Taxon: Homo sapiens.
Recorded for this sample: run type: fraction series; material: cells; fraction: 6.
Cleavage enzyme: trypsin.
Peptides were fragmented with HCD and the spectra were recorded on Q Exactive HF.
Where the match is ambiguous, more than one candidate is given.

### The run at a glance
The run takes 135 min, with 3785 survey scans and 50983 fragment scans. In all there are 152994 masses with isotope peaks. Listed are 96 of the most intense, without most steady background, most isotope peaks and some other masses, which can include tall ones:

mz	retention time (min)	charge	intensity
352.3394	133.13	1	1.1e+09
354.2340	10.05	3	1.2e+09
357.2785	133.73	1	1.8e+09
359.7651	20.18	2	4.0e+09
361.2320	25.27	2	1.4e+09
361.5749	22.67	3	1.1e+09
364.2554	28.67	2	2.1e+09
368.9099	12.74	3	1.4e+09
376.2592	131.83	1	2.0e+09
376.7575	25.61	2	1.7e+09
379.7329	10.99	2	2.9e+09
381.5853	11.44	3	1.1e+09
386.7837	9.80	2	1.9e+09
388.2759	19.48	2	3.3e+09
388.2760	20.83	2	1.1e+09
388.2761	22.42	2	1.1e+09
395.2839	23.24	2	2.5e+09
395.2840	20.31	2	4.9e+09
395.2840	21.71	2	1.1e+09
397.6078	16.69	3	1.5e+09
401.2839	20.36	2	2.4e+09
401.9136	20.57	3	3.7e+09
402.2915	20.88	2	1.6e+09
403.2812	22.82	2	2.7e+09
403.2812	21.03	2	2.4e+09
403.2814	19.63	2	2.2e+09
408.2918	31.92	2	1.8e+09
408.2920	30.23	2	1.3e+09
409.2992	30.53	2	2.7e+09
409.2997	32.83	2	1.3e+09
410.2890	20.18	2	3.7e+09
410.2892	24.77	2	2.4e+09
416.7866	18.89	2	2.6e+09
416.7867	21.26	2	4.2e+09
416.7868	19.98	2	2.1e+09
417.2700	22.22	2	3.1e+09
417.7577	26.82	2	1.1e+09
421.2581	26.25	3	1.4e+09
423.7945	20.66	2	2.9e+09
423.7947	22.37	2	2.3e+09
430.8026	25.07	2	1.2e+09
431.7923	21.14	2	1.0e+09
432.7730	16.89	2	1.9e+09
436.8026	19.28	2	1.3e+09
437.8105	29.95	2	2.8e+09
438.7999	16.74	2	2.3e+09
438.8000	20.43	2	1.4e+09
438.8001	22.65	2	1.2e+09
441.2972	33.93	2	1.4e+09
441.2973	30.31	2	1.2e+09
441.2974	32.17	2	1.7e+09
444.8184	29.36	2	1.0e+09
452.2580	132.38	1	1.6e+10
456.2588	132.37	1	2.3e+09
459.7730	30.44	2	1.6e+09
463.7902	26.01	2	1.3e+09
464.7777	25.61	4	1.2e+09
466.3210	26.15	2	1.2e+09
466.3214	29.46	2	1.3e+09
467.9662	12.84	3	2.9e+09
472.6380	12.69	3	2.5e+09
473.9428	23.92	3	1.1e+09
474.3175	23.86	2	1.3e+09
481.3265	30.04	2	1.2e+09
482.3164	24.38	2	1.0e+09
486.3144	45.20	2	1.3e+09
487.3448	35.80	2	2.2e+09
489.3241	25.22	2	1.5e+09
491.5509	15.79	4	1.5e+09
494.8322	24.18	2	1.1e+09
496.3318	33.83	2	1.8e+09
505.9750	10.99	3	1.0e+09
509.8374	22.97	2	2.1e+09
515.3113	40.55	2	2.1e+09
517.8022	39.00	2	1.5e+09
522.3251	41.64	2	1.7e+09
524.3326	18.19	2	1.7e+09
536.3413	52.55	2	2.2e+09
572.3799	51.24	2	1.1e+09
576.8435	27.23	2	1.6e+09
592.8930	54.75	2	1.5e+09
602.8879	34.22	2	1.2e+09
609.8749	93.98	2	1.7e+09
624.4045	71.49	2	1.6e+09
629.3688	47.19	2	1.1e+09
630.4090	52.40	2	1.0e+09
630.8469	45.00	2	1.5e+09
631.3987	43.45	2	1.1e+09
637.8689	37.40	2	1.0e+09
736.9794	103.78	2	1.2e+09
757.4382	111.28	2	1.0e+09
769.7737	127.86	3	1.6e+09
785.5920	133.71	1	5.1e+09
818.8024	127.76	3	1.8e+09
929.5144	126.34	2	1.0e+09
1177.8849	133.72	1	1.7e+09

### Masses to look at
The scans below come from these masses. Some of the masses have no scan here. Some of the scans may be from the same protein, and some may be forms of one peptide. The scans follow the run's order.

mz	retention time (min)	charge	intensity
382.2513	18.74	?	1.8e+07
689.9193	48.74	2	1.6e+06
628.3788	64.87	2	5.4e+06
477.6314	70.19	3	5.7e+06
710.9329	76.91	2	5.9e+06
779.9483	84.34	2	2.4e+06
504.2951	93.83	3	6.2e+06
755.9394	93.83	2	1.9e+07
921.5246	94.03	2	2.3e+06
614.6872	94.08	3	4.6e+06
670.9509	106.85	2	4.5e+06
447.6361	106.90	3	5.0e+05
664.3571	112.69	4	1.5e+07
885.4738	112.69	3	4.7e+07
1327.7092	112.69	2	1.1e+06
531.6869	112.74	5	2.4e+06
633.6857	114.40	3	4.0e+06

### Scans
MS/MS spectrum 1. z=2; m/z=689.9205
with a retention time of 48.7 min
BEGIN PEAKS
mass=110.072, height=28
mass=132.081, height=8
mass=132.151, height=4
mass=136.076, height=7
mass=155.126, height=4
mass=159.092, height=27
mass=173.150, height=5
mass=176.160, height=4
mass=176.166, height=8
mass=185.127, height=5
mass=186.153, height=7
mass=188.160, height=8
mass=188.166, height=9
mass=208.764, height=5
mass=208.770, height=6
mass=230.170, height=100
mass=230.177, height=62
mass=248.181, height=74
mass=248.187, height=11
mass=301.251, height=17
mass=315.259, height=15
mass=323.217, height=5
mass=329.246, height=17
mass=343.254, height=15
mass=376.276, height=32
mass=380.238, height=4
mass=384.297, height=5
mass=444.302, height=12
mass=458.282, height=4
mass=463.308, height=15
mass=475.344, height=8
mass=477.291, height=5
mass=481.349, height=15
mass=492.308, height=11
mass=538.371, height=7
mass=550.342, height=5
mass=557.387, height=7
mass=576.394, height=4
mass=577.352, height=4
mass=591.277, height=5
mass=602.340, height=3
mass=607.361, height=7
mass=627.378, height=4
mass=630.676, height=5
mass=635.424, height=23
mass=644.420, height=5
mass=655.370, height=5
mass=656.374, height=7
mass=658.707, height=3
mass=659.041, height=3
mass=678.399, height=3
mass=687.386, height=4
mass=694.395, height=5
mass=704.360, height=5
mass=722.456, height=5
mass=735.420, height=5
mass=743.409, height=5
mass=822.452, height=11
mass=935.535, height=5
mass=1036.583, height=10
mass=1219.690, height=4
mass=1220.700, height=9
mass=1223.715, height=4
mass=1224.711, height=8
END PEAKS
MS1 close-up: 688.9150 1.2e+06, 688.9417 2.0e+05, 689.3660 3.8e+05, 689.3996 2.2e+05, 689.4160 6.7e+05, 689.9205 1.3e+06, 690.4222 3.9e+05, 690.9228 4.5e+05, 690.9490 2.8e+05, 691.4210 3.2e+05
Assignments:
376.276,y1
463.308,y2
577.352,y3
678.399,y4
735.420,y5
822.452,y6
935.535,y7
1036.583,y8
343.254,b1
444.302,b2
557.387,b3
644.420,b4
315.259,a1
230.170,cleaved tag
Best hit: [TMT6plex]-ITLSGTNSK[TMT6plex] (99%)
Source protein: Zinc finger protein 800 (ZNF800, Q2TB10)

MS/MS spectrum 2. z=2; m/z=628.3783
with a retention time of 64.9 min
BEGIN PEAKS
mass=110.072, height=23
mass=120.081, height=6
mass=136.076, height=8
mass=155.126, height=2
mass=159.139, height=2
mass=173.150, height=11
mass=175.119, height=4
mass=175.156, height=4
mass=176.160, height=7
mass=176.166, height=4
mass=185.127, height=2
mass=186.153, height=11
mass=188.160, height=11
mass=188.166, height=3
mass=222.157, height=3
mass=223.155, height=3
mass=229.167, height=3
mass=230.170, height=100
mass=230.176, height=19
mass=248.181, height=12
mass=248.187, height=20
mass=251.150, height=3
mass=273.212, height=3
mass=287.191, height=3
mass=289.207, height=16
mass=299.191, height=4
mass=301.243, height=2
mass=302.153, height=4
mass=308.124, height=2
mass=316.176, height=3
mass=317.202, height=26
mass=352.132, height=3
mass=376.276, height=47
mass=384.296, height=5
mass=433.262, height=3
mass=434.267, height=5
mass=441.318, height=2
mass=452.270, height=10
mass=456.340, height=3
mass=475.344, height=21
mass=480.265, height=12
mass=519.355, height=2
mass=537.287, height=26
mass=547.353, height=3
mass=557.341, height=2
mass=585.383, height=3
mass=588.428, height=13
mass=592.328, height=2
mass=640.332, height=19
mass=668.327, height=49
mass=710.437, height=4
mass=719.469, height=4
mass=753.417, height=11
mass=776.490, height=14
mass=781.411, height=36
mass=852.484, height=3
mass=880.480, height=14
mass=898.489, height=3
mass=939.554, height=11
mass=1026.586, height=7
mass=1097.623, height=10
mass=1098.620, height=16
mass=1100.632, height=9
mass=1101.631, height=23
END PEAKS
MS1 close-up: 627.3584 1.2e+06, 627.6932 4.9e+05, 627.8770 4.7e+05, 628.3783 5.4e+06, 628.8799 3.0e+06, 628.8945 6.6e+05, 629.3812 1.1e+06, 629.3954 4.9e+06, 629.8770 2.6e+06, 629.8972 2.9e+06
Assignments:
376.276,y1
475.344,y2
588.428,y3
719.469,y4
776.490,y5
939.554,y6
317.202,b1
480.265,b2
537.287,b3
668.327,b4
781.411,b5
880.480,b6
289.207,a1
452.270,a2
640.332,a4
753.417,a5
852.484,a6
302.153,int(GML)
352.132,int(YGM)
136.076,immonium Y
230.170,cleaved tag
Best hit: [TMT6plex]-SYGMLVK[TMT6plex] (99%)
Source protein: Protein RRP5 homolog (PDCD11, Q14690)

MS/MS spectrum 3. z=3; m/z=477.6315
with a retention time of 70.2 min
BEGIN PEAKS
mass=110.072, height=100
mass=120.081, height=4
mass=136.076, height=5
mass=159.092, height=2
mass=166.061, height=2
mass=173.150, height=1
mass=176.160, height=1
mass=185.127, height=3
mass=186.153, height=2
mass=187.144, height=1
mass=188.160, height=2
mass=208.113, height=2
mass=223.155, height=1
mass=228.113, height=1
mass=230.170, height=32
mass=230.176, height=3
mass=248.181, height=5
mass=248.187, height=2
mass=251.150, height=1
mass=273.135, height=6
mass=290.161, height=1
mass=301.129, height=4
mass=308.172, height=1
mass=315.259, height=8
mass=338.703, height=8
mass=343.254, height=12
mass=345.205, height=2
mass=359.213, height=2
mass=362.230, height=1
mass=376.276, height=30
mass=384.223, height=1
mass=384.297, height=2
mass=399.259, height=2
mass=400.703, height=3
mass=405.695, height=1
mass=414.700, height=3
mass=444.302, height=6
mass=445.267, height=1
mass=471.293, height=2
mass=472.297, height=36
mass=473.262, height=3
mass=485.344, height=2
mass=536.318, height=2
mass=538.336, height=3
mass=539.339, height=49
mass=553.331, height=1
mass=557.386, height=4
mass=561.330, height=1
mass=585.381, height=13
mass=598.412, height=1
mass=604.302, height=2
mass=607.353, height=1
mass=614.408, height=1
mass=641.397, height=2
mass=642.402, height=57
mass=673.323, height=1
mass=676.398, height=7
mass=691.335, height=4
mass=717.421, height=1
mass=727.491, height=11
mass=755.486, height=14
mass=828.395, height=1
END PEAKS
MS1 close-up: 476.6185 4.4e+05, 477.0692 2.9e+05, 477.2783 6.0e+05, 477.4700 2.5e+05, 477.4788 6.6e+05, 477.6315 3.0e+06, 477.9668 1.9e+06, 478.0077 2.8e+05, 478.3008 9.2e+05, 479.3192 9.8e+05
Assignments:
376.276,y1
539.339,y2
676.398,y3
338.703,y3++
343.254,b1
472.297,b2
585.381,b3
642.402,b4
755.486,b5
315.259,a1
444.302,a2
557.386,a3
614.408,a4
727.491,a5
223.155,int(LH-CO)
251.150,int(LH)
273.135,int(HY-CO)
301.129,int(HY)
308.172,int(GLH)
110.072,immonium H
136.076,immonium Y
230.170,cleaved tag
Best hit: [TMT6plex]-IEIGLHYK[TMT6plex] (99%)
Source protein: LYR motif-containing protein 1 (LYRM1, O43325)

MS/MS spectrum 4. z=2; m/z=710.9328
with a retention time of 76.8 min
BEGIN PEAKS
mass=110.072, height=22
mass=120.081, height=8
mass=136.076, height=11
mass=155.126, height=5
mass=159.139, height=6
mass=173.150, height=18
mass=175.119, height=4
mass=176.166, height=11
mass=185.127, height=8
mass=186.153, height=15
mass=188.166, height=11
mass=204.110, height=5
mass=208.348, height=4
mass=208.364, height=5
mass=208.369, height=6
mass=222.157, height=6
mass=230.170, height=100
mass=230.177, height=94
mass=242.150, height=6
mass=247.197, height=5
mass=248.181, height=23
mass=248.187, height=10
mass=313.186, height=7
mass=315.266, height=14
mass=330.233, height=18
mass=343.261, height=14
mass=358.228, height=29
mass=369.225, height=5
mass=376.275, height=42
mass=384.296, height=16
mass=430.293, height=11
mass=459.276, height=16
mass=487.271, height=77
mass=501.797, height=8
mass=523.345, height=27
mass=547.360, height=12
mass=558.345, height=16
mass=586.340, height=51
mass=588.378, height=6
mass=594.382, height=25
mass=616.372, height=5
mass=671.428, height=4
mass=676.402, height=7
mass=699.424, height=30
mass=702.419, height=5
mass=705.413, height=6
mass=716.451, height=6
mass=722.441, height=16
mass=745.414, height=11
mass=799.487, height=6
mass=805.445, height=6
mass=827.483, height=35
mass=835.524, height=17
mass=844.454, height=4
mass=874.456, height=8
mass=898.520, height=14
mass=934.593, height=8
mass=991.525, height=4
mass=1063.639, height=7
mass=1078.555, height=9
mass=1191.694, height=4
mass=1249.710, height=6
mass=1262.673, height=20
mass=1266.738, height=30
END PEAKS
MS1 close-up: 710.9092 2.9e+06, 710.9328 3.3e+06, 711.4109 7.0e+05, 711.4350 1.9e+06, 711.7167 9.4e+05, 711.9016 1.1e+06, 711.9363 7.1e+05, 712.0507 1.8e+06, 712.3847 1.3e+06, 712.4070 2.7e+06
Assignments:
376.275,y1
523.345,y2
594.382,y3
722.441,y4
835.524,y5
934.593,y6
1063.639,y7
358.228,b1
487.271,b2
586.340,b3
699.424,b4
827.483,b5
898.520,b6
705.413,y4-NH3
330.233,a1
459.276,a2
558.345,a3
671.428,a4
799.487,a5
702.419,p-NH3++
242.150,int(LQ)
313.186,int(LQA)
120.081,immonium F
230.170,cleaved tag
Best hit: [TMT6plex]-QEVLQAFK[TMT6plex] (99%)
Source protein: Inositol 1,4,5-trisphosphate-gated calcium channel ITPR1 (ITPR1, Q14643)

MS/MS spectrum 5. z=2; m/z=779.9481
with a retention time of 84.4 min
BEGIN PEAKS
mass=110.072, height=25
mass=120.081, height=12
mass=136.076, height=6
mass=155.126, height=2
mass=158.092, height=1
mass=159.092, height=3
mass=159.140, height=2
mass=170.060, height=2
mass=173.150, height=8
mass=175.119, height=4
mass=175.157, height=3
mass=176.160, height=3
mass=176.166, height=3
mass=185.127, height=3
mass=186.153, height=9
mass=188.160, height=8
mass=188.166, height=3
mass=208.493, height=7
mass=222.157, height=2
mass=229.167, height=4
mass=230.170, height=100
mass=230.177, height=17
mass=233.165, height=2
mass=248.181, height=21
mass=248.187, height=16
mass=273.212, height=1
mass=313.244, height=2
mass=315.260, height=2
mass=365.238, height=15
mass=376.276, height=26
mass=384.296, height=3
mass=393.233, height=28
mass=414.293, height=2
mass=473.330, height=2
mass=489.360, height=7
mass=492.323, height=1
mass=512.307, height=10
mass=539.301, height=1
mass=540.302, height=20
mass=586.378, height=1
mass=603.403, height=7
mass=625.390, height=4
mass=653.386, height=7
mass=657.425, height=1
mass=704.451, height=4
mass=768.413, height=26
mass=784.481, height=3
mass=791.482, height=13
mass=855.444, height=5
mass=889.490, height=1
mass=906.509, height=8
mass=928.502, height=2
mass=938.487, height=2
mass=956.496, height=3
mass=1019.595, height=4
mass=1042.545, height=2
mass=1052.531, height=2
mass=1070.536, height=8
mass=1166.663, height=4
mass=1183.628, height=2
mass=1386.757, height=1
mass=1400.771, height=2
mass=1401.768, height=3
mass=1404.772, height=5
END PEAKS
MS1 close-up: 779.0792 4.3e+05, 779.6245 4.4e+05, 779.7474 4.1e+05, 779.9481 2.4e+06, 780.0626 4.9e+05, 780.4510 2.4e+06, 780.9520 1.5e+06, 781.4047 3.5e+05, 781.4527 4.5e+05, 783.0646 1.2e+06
Assignments:
376.276,y1
489.360,y2
603.403,y3
704.451,y4
791.482,y5
906.509,y6
1019.595,y7
1166.663,y8
393.233,b1
540.302,b2
653.386,b3
768.413,b4
855.444,b5
956.496,b6
1070.536,b7
1183.628,b8
586.378,y3-NH3
889.490,y6-NH3
938.487,b6-H2O
1052.531,b7-H2O
365.238,a1
512.307,a2
625.390,a3
928.502,a6
1042.545,a7
120.081,immonium F
136.076,immonium Y
230.170,cleaved tag
Best hit: [TMT6plex]-YFIDSTNLK[TMT6plex] (99%)
Source protein: Zinc finger protein 593 (ZNF593, O00488)

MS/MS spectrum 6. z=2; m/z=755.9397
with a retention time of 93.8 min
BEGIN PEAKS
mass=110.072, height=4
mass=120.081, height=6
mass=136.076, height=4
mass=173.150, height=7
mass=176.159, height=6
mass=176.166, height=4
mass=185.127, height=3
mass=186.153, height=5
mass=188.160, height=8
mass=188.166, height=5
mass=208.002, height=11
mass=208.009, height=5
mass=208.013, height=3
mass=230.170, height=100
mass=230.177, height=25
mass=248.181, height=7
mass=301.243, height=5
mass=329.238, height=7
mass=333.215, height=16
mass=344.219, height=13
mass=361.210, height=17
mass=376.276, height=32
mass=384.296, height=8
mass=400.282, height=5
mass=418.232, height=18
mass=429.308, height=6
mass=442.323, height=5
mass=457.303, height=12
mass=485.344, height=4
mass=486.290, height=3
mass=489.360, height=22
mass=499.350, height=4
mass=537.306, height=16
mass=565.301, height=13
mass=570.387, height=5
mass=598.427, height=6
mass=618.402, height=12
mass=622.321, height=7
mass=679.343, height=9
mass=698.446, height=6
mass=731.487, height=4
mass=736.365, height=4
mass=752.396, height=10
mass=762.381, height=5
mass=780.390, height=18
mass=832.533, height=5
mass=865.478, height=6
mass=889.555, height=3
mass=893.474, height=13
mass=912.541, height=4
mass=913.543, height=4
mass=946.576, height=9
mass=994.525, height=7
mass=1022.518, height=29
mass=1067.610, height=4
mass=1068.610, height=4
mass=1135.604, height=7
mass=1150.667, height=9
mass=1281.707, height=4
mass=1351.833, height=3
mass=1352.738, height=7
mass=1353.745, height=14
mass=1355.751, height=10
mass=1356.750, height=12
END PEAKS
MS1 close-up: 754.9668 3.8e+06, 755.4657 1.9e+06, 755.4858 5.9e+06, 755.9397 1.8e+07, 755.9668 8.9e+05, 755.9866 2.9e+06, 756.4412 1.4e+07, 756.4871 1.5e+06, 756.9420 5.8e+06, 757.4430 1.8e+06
Assignments:
376.276,y1
489.360,y2
618.402,y3
731.487,y4
832.533,y5
889.555,y6
946.576,y7
1150.667,y9
361.210,b1
418.232,b2
565.301,b3
622.321,b4
679.343,b5
780.390,b6
893.474,b7
1022.518,b8
1135.604,b9
762.381,b6-H2O
333.215,a1
537.306,a3
752.396,a6
865.478,a7
994.525,a8
120.081,immonium F
230.170,cleaved tag
Best hit: [TMT6plex]-MGFGGTLEIK[TMT6plex] (99%)
Source protein: Protein transport protein Sec23A (SEC23A, Q15436)

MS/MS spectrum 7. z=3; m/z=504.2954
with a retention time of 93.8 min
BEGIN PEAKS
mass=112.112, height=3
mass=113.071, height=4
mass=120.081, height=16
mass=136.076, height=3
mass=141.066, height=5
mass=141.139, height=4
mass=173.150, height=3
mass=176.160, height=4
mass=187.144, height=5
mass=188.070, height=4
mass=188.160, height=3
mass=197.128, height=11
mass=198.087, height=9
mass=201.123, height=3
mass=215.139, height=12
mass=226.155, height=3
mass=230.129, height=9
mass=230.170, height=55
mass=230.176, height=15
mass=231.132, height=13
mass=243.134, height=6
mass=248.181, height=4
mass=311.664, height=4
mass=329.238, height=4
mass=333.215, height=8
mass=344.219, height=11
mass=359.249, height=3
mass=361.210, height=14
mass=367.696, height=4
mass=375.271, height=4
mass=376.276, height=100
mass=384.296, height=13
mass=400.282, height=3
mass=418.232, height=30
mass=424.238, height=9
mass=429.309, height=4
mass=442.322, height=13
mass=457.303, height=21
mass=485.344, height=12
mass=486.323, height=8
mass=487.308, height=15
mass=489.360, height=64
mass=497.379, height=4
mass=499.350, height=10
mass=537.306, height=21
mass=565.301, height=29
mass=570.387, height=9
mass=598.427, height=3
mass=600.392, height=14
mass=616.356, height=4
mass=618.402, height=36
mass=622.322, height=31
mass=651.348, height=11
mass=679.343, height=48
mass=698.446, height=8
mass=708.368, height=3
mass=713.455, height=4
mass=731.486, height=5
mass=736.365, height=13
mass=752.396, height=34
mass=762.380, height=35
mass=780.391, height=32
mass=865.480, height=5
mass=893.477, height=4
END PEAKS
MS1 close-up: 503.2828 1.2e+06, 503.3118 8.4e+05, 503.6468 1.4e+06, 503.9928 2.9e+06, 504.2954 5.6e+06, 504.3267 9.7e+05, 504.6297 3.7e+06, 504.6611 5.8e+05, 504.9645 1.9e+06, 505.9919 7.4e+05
Same neutral mass as scan 6, at another charge and at about the same time. Recurring here: that scan's b4, b5, b6, b7, y1, y2, y3 and y4.
Assignments:
376.276,y1
489.360,y2
618.402,y3
731.486,y4
361.210,b1
418.232,b2
565.301,b3
622.322,b4
679.343,b5
780.391,b6
893.477,b7
359.249,y1-NH3
600.392,y3-H2O
762.380,b6-H2O
333.215,a1
537.306,a3
651.348,a5
752.396,a6
865.480,a7
187.144,int(TL-CO)
197.128,int(TL-H2O)
215.139,int(TL)
243.134,int(LE)
120.081,immonium F
230.170,cleaved tag
Best hit: [TMT6plex]-MGFGGTLEIK[TMT6plex] (99%)
Source protein: Protein transport protein Sec23A (SEC23A, Q15436)

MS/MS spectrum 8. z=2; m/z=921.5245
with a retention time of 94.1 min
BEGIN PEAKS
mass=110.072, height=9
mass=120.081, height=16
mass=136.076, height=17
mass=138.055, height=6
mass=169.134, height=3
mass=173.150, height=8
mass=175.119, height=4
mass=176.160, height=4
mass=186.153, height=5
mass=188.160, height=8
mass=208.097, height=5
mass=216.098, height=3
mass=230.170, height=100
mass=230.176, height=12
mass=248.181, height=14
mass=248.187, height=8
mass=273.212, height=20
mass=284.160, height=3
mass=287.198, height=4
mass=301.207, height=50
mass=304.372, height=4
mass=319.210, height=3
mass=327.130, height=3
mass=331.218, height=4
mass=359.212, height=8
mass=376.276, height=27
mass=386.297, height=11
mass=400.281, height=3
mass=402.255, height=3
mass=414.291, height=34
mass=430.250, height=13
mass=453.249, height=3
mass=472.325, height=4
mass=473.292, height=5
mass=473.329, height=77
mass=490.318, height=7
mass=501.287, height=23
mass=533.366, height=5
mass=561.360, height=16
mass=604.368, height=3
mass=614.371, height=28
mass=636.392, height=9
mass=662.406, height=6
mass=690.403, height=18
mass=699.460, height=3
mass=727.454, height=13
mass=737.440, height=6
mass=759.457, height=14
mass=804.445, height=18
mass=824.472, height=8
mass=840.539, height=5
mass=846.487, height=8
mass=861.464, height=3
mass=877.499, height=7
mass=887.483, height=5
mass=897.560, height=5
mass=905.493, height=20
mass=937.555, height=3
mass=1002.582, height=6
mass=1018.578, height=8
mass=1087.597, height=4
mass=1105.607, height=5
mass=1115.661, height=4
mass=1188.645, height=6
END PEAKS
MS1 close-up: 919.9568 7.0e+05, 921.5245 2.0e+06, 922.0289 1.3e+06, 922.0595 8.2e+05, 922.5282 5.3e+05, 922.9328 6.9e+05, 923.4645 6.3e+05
Assignments:
376.276,y1
473.329,y2
636.392,y3
737.440,y4
824.472,y5
937.555,y6
301.207,b1
414.291,b2
561.360,b3
690.403,b4
804.445,b5
905.493,b6
1018.578,b7
1105.607,b8
887.483,b6-H2O
1087.597,b8-H2O
1188.645,b9-H2O
273.212,a1
386.297,a2
533.366,a3
662.406,a4
877.499,a6
216.098,int(NT)
120.081,immonium F
136.076,immonium Y
230.170,cleaved tag
Best hit: [TMT6plex]-AIFENTLSTYPK[TMT6plex] (99%)
Source protein: Protein RRP5 homolog (PDCD11, Q14690)

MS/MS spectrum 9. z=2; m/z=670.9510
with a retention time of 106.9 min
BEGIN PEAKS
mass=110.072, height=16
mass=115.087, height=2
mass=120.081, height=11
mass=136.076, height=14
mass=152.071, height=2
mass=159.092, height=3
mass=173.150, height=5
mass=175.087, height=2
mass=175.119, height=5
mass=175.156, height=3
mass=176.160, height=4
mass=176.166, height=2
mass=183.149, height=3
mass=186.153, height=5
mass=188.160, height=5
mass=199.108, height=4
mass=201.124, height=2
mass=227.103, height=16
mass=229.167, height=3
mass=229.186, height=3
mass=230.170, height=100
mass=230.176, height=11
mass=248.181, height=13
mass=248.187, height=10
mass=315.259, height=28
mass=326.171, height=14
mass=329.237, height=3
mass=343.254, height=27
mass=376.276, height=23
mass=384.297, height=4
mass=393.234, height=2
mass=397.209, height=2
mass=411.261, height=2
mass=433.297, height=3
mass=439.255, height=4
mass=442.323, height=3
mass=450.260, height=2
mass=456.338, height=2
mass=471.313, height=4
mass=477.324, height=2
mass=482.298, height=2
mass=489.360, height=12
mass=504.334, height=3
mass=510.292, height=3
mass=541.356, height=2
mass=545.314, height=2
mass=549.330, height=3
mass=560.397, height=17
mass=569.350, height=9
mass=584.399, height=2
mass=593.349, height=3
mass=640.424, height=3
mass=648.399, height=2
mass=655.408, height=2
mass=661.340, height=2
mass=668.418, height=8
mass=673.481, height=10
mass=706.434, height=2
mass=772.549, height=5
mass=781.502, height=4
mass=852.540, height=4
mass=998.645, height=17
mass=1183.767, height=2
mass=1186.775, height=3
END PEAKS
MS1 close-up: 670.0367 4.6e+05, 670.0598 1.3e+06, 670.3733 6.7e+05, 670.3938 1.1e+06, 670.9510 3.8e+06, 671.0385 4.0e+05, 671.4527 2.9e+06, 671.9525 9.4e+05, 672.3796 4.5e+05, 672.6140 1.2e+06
Assignments:
376.276,y1
489.360,y2
560.397,y3
673.481,y4
772.549,y5
998.645,y7
343.254,b1
569.350,b3
668.418,b4
781.502,b5
852.540,b6
315.259,a1
541.356,a3
640.424,a4
326.171,int(PEV)
439.255,int(PEVI)
510.292,int(PEVIA)
230.170,cleaved tag
Best hit: [TMT6plex]-LPEVIALK[TMT6plex] (99%)
Source protein: Serine palmitoyltransferase 2 (SPTLC2, O15270)

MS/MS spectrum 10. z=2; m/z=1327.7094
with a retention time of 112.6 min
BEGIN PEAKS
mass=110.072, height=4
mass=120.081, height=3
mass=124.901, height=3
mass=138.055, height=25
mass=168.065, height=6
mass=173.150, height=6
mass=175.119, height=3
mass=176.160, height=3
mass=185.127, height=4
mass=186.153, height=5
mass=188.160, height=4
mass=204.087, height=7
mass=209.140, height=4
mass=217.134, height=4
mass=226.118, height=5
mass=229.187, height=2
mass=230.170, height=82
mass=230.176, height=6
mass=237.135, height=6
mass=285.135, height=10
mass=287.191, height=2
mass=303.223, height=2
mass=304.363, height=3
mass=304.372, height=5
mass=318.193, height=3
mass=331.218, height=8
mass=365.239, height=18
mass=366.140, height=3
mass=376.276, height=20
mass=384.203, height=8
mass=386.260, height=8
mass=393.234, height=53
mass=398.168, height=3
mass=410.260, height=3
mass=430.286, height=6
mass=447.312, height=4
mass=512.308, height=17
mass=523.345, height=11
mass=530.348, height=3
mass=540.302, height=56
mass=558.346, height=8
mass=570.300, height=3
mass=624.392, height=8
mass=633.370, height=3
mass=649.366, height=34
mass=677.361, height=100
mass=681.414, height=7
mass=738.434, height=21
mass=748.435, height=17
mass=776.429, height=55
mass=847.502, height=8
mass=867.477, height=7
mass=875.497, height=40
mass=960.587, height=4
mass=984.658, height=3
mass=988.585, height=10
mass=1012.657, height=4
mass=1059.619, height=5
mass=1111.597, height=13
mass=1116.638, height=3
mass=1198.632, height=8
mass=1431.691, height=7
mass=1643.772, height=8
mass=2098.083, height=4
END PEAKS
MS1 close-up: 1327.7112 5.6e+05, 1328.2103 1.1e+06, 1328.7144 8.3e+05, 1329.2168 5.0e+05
Assignments:
376.276,y1
523.345,y2
624.392,y3
681.414,y4
738.434,y5
867.477,y6
1111.597,y8
1198.632,y9
393.234,b1
540.302,b2
677.361,b3
776.429,b4
875.497,b5
988.585,b6
1059.619,b7
1116.638,b8
2098.083,y18-NH3
365.239,a1
512.308,a2
649.366,a3
748.435,a4
847.502,a5
960.587,a6
185.127,int(IA)
209.140,int(HV-CO)
226.118,int(PQ)
237.135,int(HV)
285.135,int(FH)
384.203,int(FHV)
398.168,int(GPQD)
110.072,immonium H
120.081,immonium F
230.170,cleaved tag
Best hit: [TMT6plex]-YFHVVIAGPQDSPFEGGTFK[TMT6plex] (99%)
Source protein: Ubiquitin-conjugating enzyme E2 N (UBE2N, P61088)

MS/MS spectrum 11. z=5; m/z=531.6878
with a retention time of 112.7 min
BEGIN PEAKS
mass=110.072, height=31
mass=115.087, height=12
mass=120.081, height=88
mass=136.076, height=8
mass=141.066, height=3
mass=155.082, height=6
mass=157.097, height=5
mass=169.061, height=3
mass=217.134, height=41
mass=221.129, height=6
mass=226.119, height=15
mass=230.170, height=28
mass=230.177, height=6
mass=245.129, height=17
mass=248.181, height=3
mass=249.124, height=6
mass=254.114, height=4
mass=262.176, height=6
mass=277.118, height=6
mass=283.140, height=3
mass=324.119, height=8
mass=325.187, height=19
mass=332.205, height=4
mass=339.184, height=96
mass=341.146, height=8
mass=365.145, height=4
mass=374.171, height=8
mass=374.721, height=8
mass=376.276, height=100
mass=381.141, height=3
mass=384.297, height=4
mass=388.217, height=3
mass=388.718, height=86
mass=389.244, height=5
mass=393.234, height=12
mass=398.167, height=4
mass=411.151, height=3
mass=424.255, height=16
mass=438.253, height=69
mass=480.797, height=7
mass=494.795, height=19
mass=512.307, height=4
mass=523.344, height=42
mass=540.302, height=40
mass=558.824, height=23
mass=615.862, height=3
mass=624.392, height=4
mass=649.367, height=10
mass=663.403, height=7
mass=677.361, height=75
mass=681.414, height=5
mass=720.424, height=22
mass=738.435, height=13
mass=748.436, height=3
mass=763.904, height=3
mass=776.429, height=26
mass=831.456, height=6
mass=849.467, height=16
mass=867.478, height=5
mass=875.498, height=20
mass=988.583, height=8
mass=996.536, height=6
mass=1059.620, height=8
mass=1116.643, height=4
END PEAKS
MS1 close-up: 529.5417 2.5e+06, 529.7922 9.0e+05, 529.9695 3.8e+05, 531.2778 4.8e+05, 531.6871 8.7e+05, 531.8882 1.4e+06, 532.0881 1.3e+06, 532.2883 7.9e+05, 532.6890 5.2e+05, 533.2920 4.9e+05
Same neutral mass as scan 10, in a different charge state and at about the same time. Shared peaks include scan 10's b7, b8, y1, y2, y3, y4, y5 and y6.
Assignments:
376.276,y1
523.344,y2
262.176,y2++
624.392,y3
681.414,y4
738.435,y5
867.478,y6
393.234,b1
540.302,b2
677.361,b3
339.184,b3++
776.429,b4
388.718,b4++
875.498,b5
438.253,b5++
988.583,b6
494.795,b6++
1059.620,b7
1116.643,b8
558.824,b8++
663.403,y4-H2O
332.205,y4-H2O++
720.424,y5-H2O
849.467,y6-H2O
996.536,y7-H2O
512.307,a2
649.367,a3
748.436,a4
155.082,int(GP)
217.134,int(PF-CO)
221.129,int(TF-CO)
226.119,int(PQ)
245.129,int(PF)
249.124,int(TF)
277.118,int(FE)
283.140,int(GPQ)
341.146,int(PQD)
374.171,int(PFE)
398.167,int(GPQD)
110.072,immonium H
120.081,immonium F
136.076,immonium Y
230.170,cleaved tag
Best hit: [TMT6plex]-YFHVVIAGPQDSPFEGGTFK[TMT6plex] (99%)
Source protein: Ubiquitin-conjugating enzyme E2 N (UBE2N, P61088)

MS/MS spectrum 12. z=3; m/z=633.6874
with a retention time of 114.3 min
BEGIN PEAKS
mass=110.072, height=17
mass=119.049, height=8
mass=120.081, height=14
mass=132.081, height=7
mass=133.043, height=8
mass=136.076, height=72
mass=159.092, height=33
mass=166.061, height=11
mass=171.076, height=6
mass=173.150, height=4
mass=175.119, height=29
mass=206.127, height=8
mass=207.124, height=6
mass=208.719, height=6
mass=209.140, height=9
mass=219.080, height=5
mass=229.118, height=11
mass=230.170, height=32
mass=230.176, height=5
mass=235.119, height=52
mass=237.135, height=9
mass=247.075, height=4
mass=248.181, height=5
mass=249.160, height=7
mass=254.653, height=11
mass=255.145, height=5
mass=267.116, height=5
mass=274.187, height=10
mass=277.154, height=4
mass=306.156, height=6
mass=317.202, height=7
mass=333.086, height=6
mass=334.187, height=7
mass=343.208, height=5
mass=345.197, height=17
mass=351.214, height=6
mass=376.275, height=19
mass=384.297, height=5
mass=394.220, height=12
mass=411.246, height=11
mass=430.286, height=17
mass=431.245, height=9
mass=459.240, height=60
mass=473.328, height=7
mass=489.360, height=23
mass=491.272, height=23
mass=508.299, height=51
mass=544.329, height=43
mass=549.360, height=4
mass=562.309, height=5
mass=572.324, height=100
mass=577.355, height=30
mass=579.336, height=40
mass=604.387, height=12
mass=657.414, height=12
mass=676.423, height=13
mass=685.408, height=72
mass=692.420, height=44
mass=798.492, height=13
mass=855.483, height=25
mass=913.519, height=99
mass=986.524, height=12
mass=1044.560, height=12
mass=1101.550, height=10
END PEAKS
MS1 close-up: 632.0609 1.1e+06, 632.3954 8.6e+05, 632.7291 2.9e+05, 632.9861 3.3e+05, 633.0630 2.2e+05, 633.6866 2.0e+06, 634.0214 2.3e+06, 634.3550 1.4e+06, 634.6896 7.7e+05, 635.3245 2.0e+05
Assignments:
175.119,y1
274.187,y2
411.246,y3
206.127,y3++
508.299,y4
254.653,y4++
579.336,y5
692.420,y6
855.483,y7
986.524,y8
1101.550,y9
345.197,b1
459.240,b2
572.324,b3
685.408,b4
798.492,b5
913.519,b6
1044.560,b7
394.220,y3-NH3
491.272,y4-NH3
562.309,y5-NH3
317.202,a1
431.245,a2
544.329,a3
657.414,a4
207.124,int(PH-CO)
209.140,int(HV-CO)
219.080,int(DM-CO)
229.118,int(LD)
235.119,int(PH)
237.135,int(HV)
247.075,int(DM)
249.160,int(YL-CO)
277.154,int(YL)
306.156,int(APH)
334.187,int(PHV)
110.072,immonium H
136.076,immonium Y
230.170,cleaved tag
Best hit: [TMT6plex]-DNLLLDMYLAPHVR (99%)
Source protein: COP9 signalosome complex subunit 1 (GPS1, Q13098)

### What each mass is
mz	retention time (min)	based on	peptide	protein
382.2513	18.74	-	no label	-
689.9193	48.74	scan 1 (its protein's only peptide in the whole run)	[TMT6plex]-ITLSGTNSK[TMT6plex]	ZNF800 (rests on one peptide)
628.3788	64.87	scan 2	[TMT6plex]-SYGMLVK[TMT6plex]	PDCD11
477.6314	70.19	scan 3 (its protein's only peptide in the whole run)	[TMT6plex]-IEIGLHYK[TMT6plex]	LYRM1 (rests on one peptide)
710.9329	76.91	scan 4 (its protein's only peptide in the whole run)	[TMT6plex]-QEVLQAFK[TMT6plex]	ITPR1 (rests on one peptide)
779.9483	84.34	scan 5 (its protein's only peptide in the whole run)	[TMT6plex]-YFIDSTNLK[TMT6plex]	ZNF593 (rests on one peptide)
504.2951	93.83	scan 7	[TMT6plex]-MGFGGTLEIK[TMT6plex]	SEC23A
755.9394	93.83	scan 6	[TMT6plex]-MGFGGTLEIK[TMT6plex]	SEC23A
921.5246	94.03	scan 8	[TMT6plex]-AIFENTLSTYPK[TMT6plex]	PDCD11
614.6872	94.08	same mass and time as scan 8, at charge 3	[TMT6plex]-AIFENTLSTYPK[TMT6plex]	PDCD11
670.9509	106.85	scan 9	[TMT6plex]-LPEVIALK[TMT6plex]	SPTLC2
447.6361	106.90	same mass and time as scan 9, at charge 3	[TMT6plex]-LPEVIALK[TMT6plex]	SPTLC2
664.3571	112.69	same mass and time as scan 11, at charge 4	[TMT6plex]-YFHVVIAGPQDSPFEGGTFK[TMT6plex]	UBE2N
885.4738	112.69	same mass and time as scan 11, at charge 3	[TMT6plex]-YFHVVIAGPQDSPFEGGTFK[TMT6plex]	UBE2N
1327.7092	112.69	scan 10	[TMT6plex]-YFHVVIAGPQDSPFEGGTFK[TMT6plex]	UBE2N
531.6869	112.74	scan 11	[TMT6plex]-YFHVVIAGPQDSPFEGGTFK[TMT6plex]	UBE2N
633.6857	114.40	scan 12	[TMT6plex]-DNLLLDMYLAPHVR	GPS1

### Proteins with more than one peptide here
- Scans 2 and 8: 2 peptides of Protein RRP5 homolog (PDCD11, Q14690). These scans cover residues 465-471 and 1782-1793 of its 1871 residues.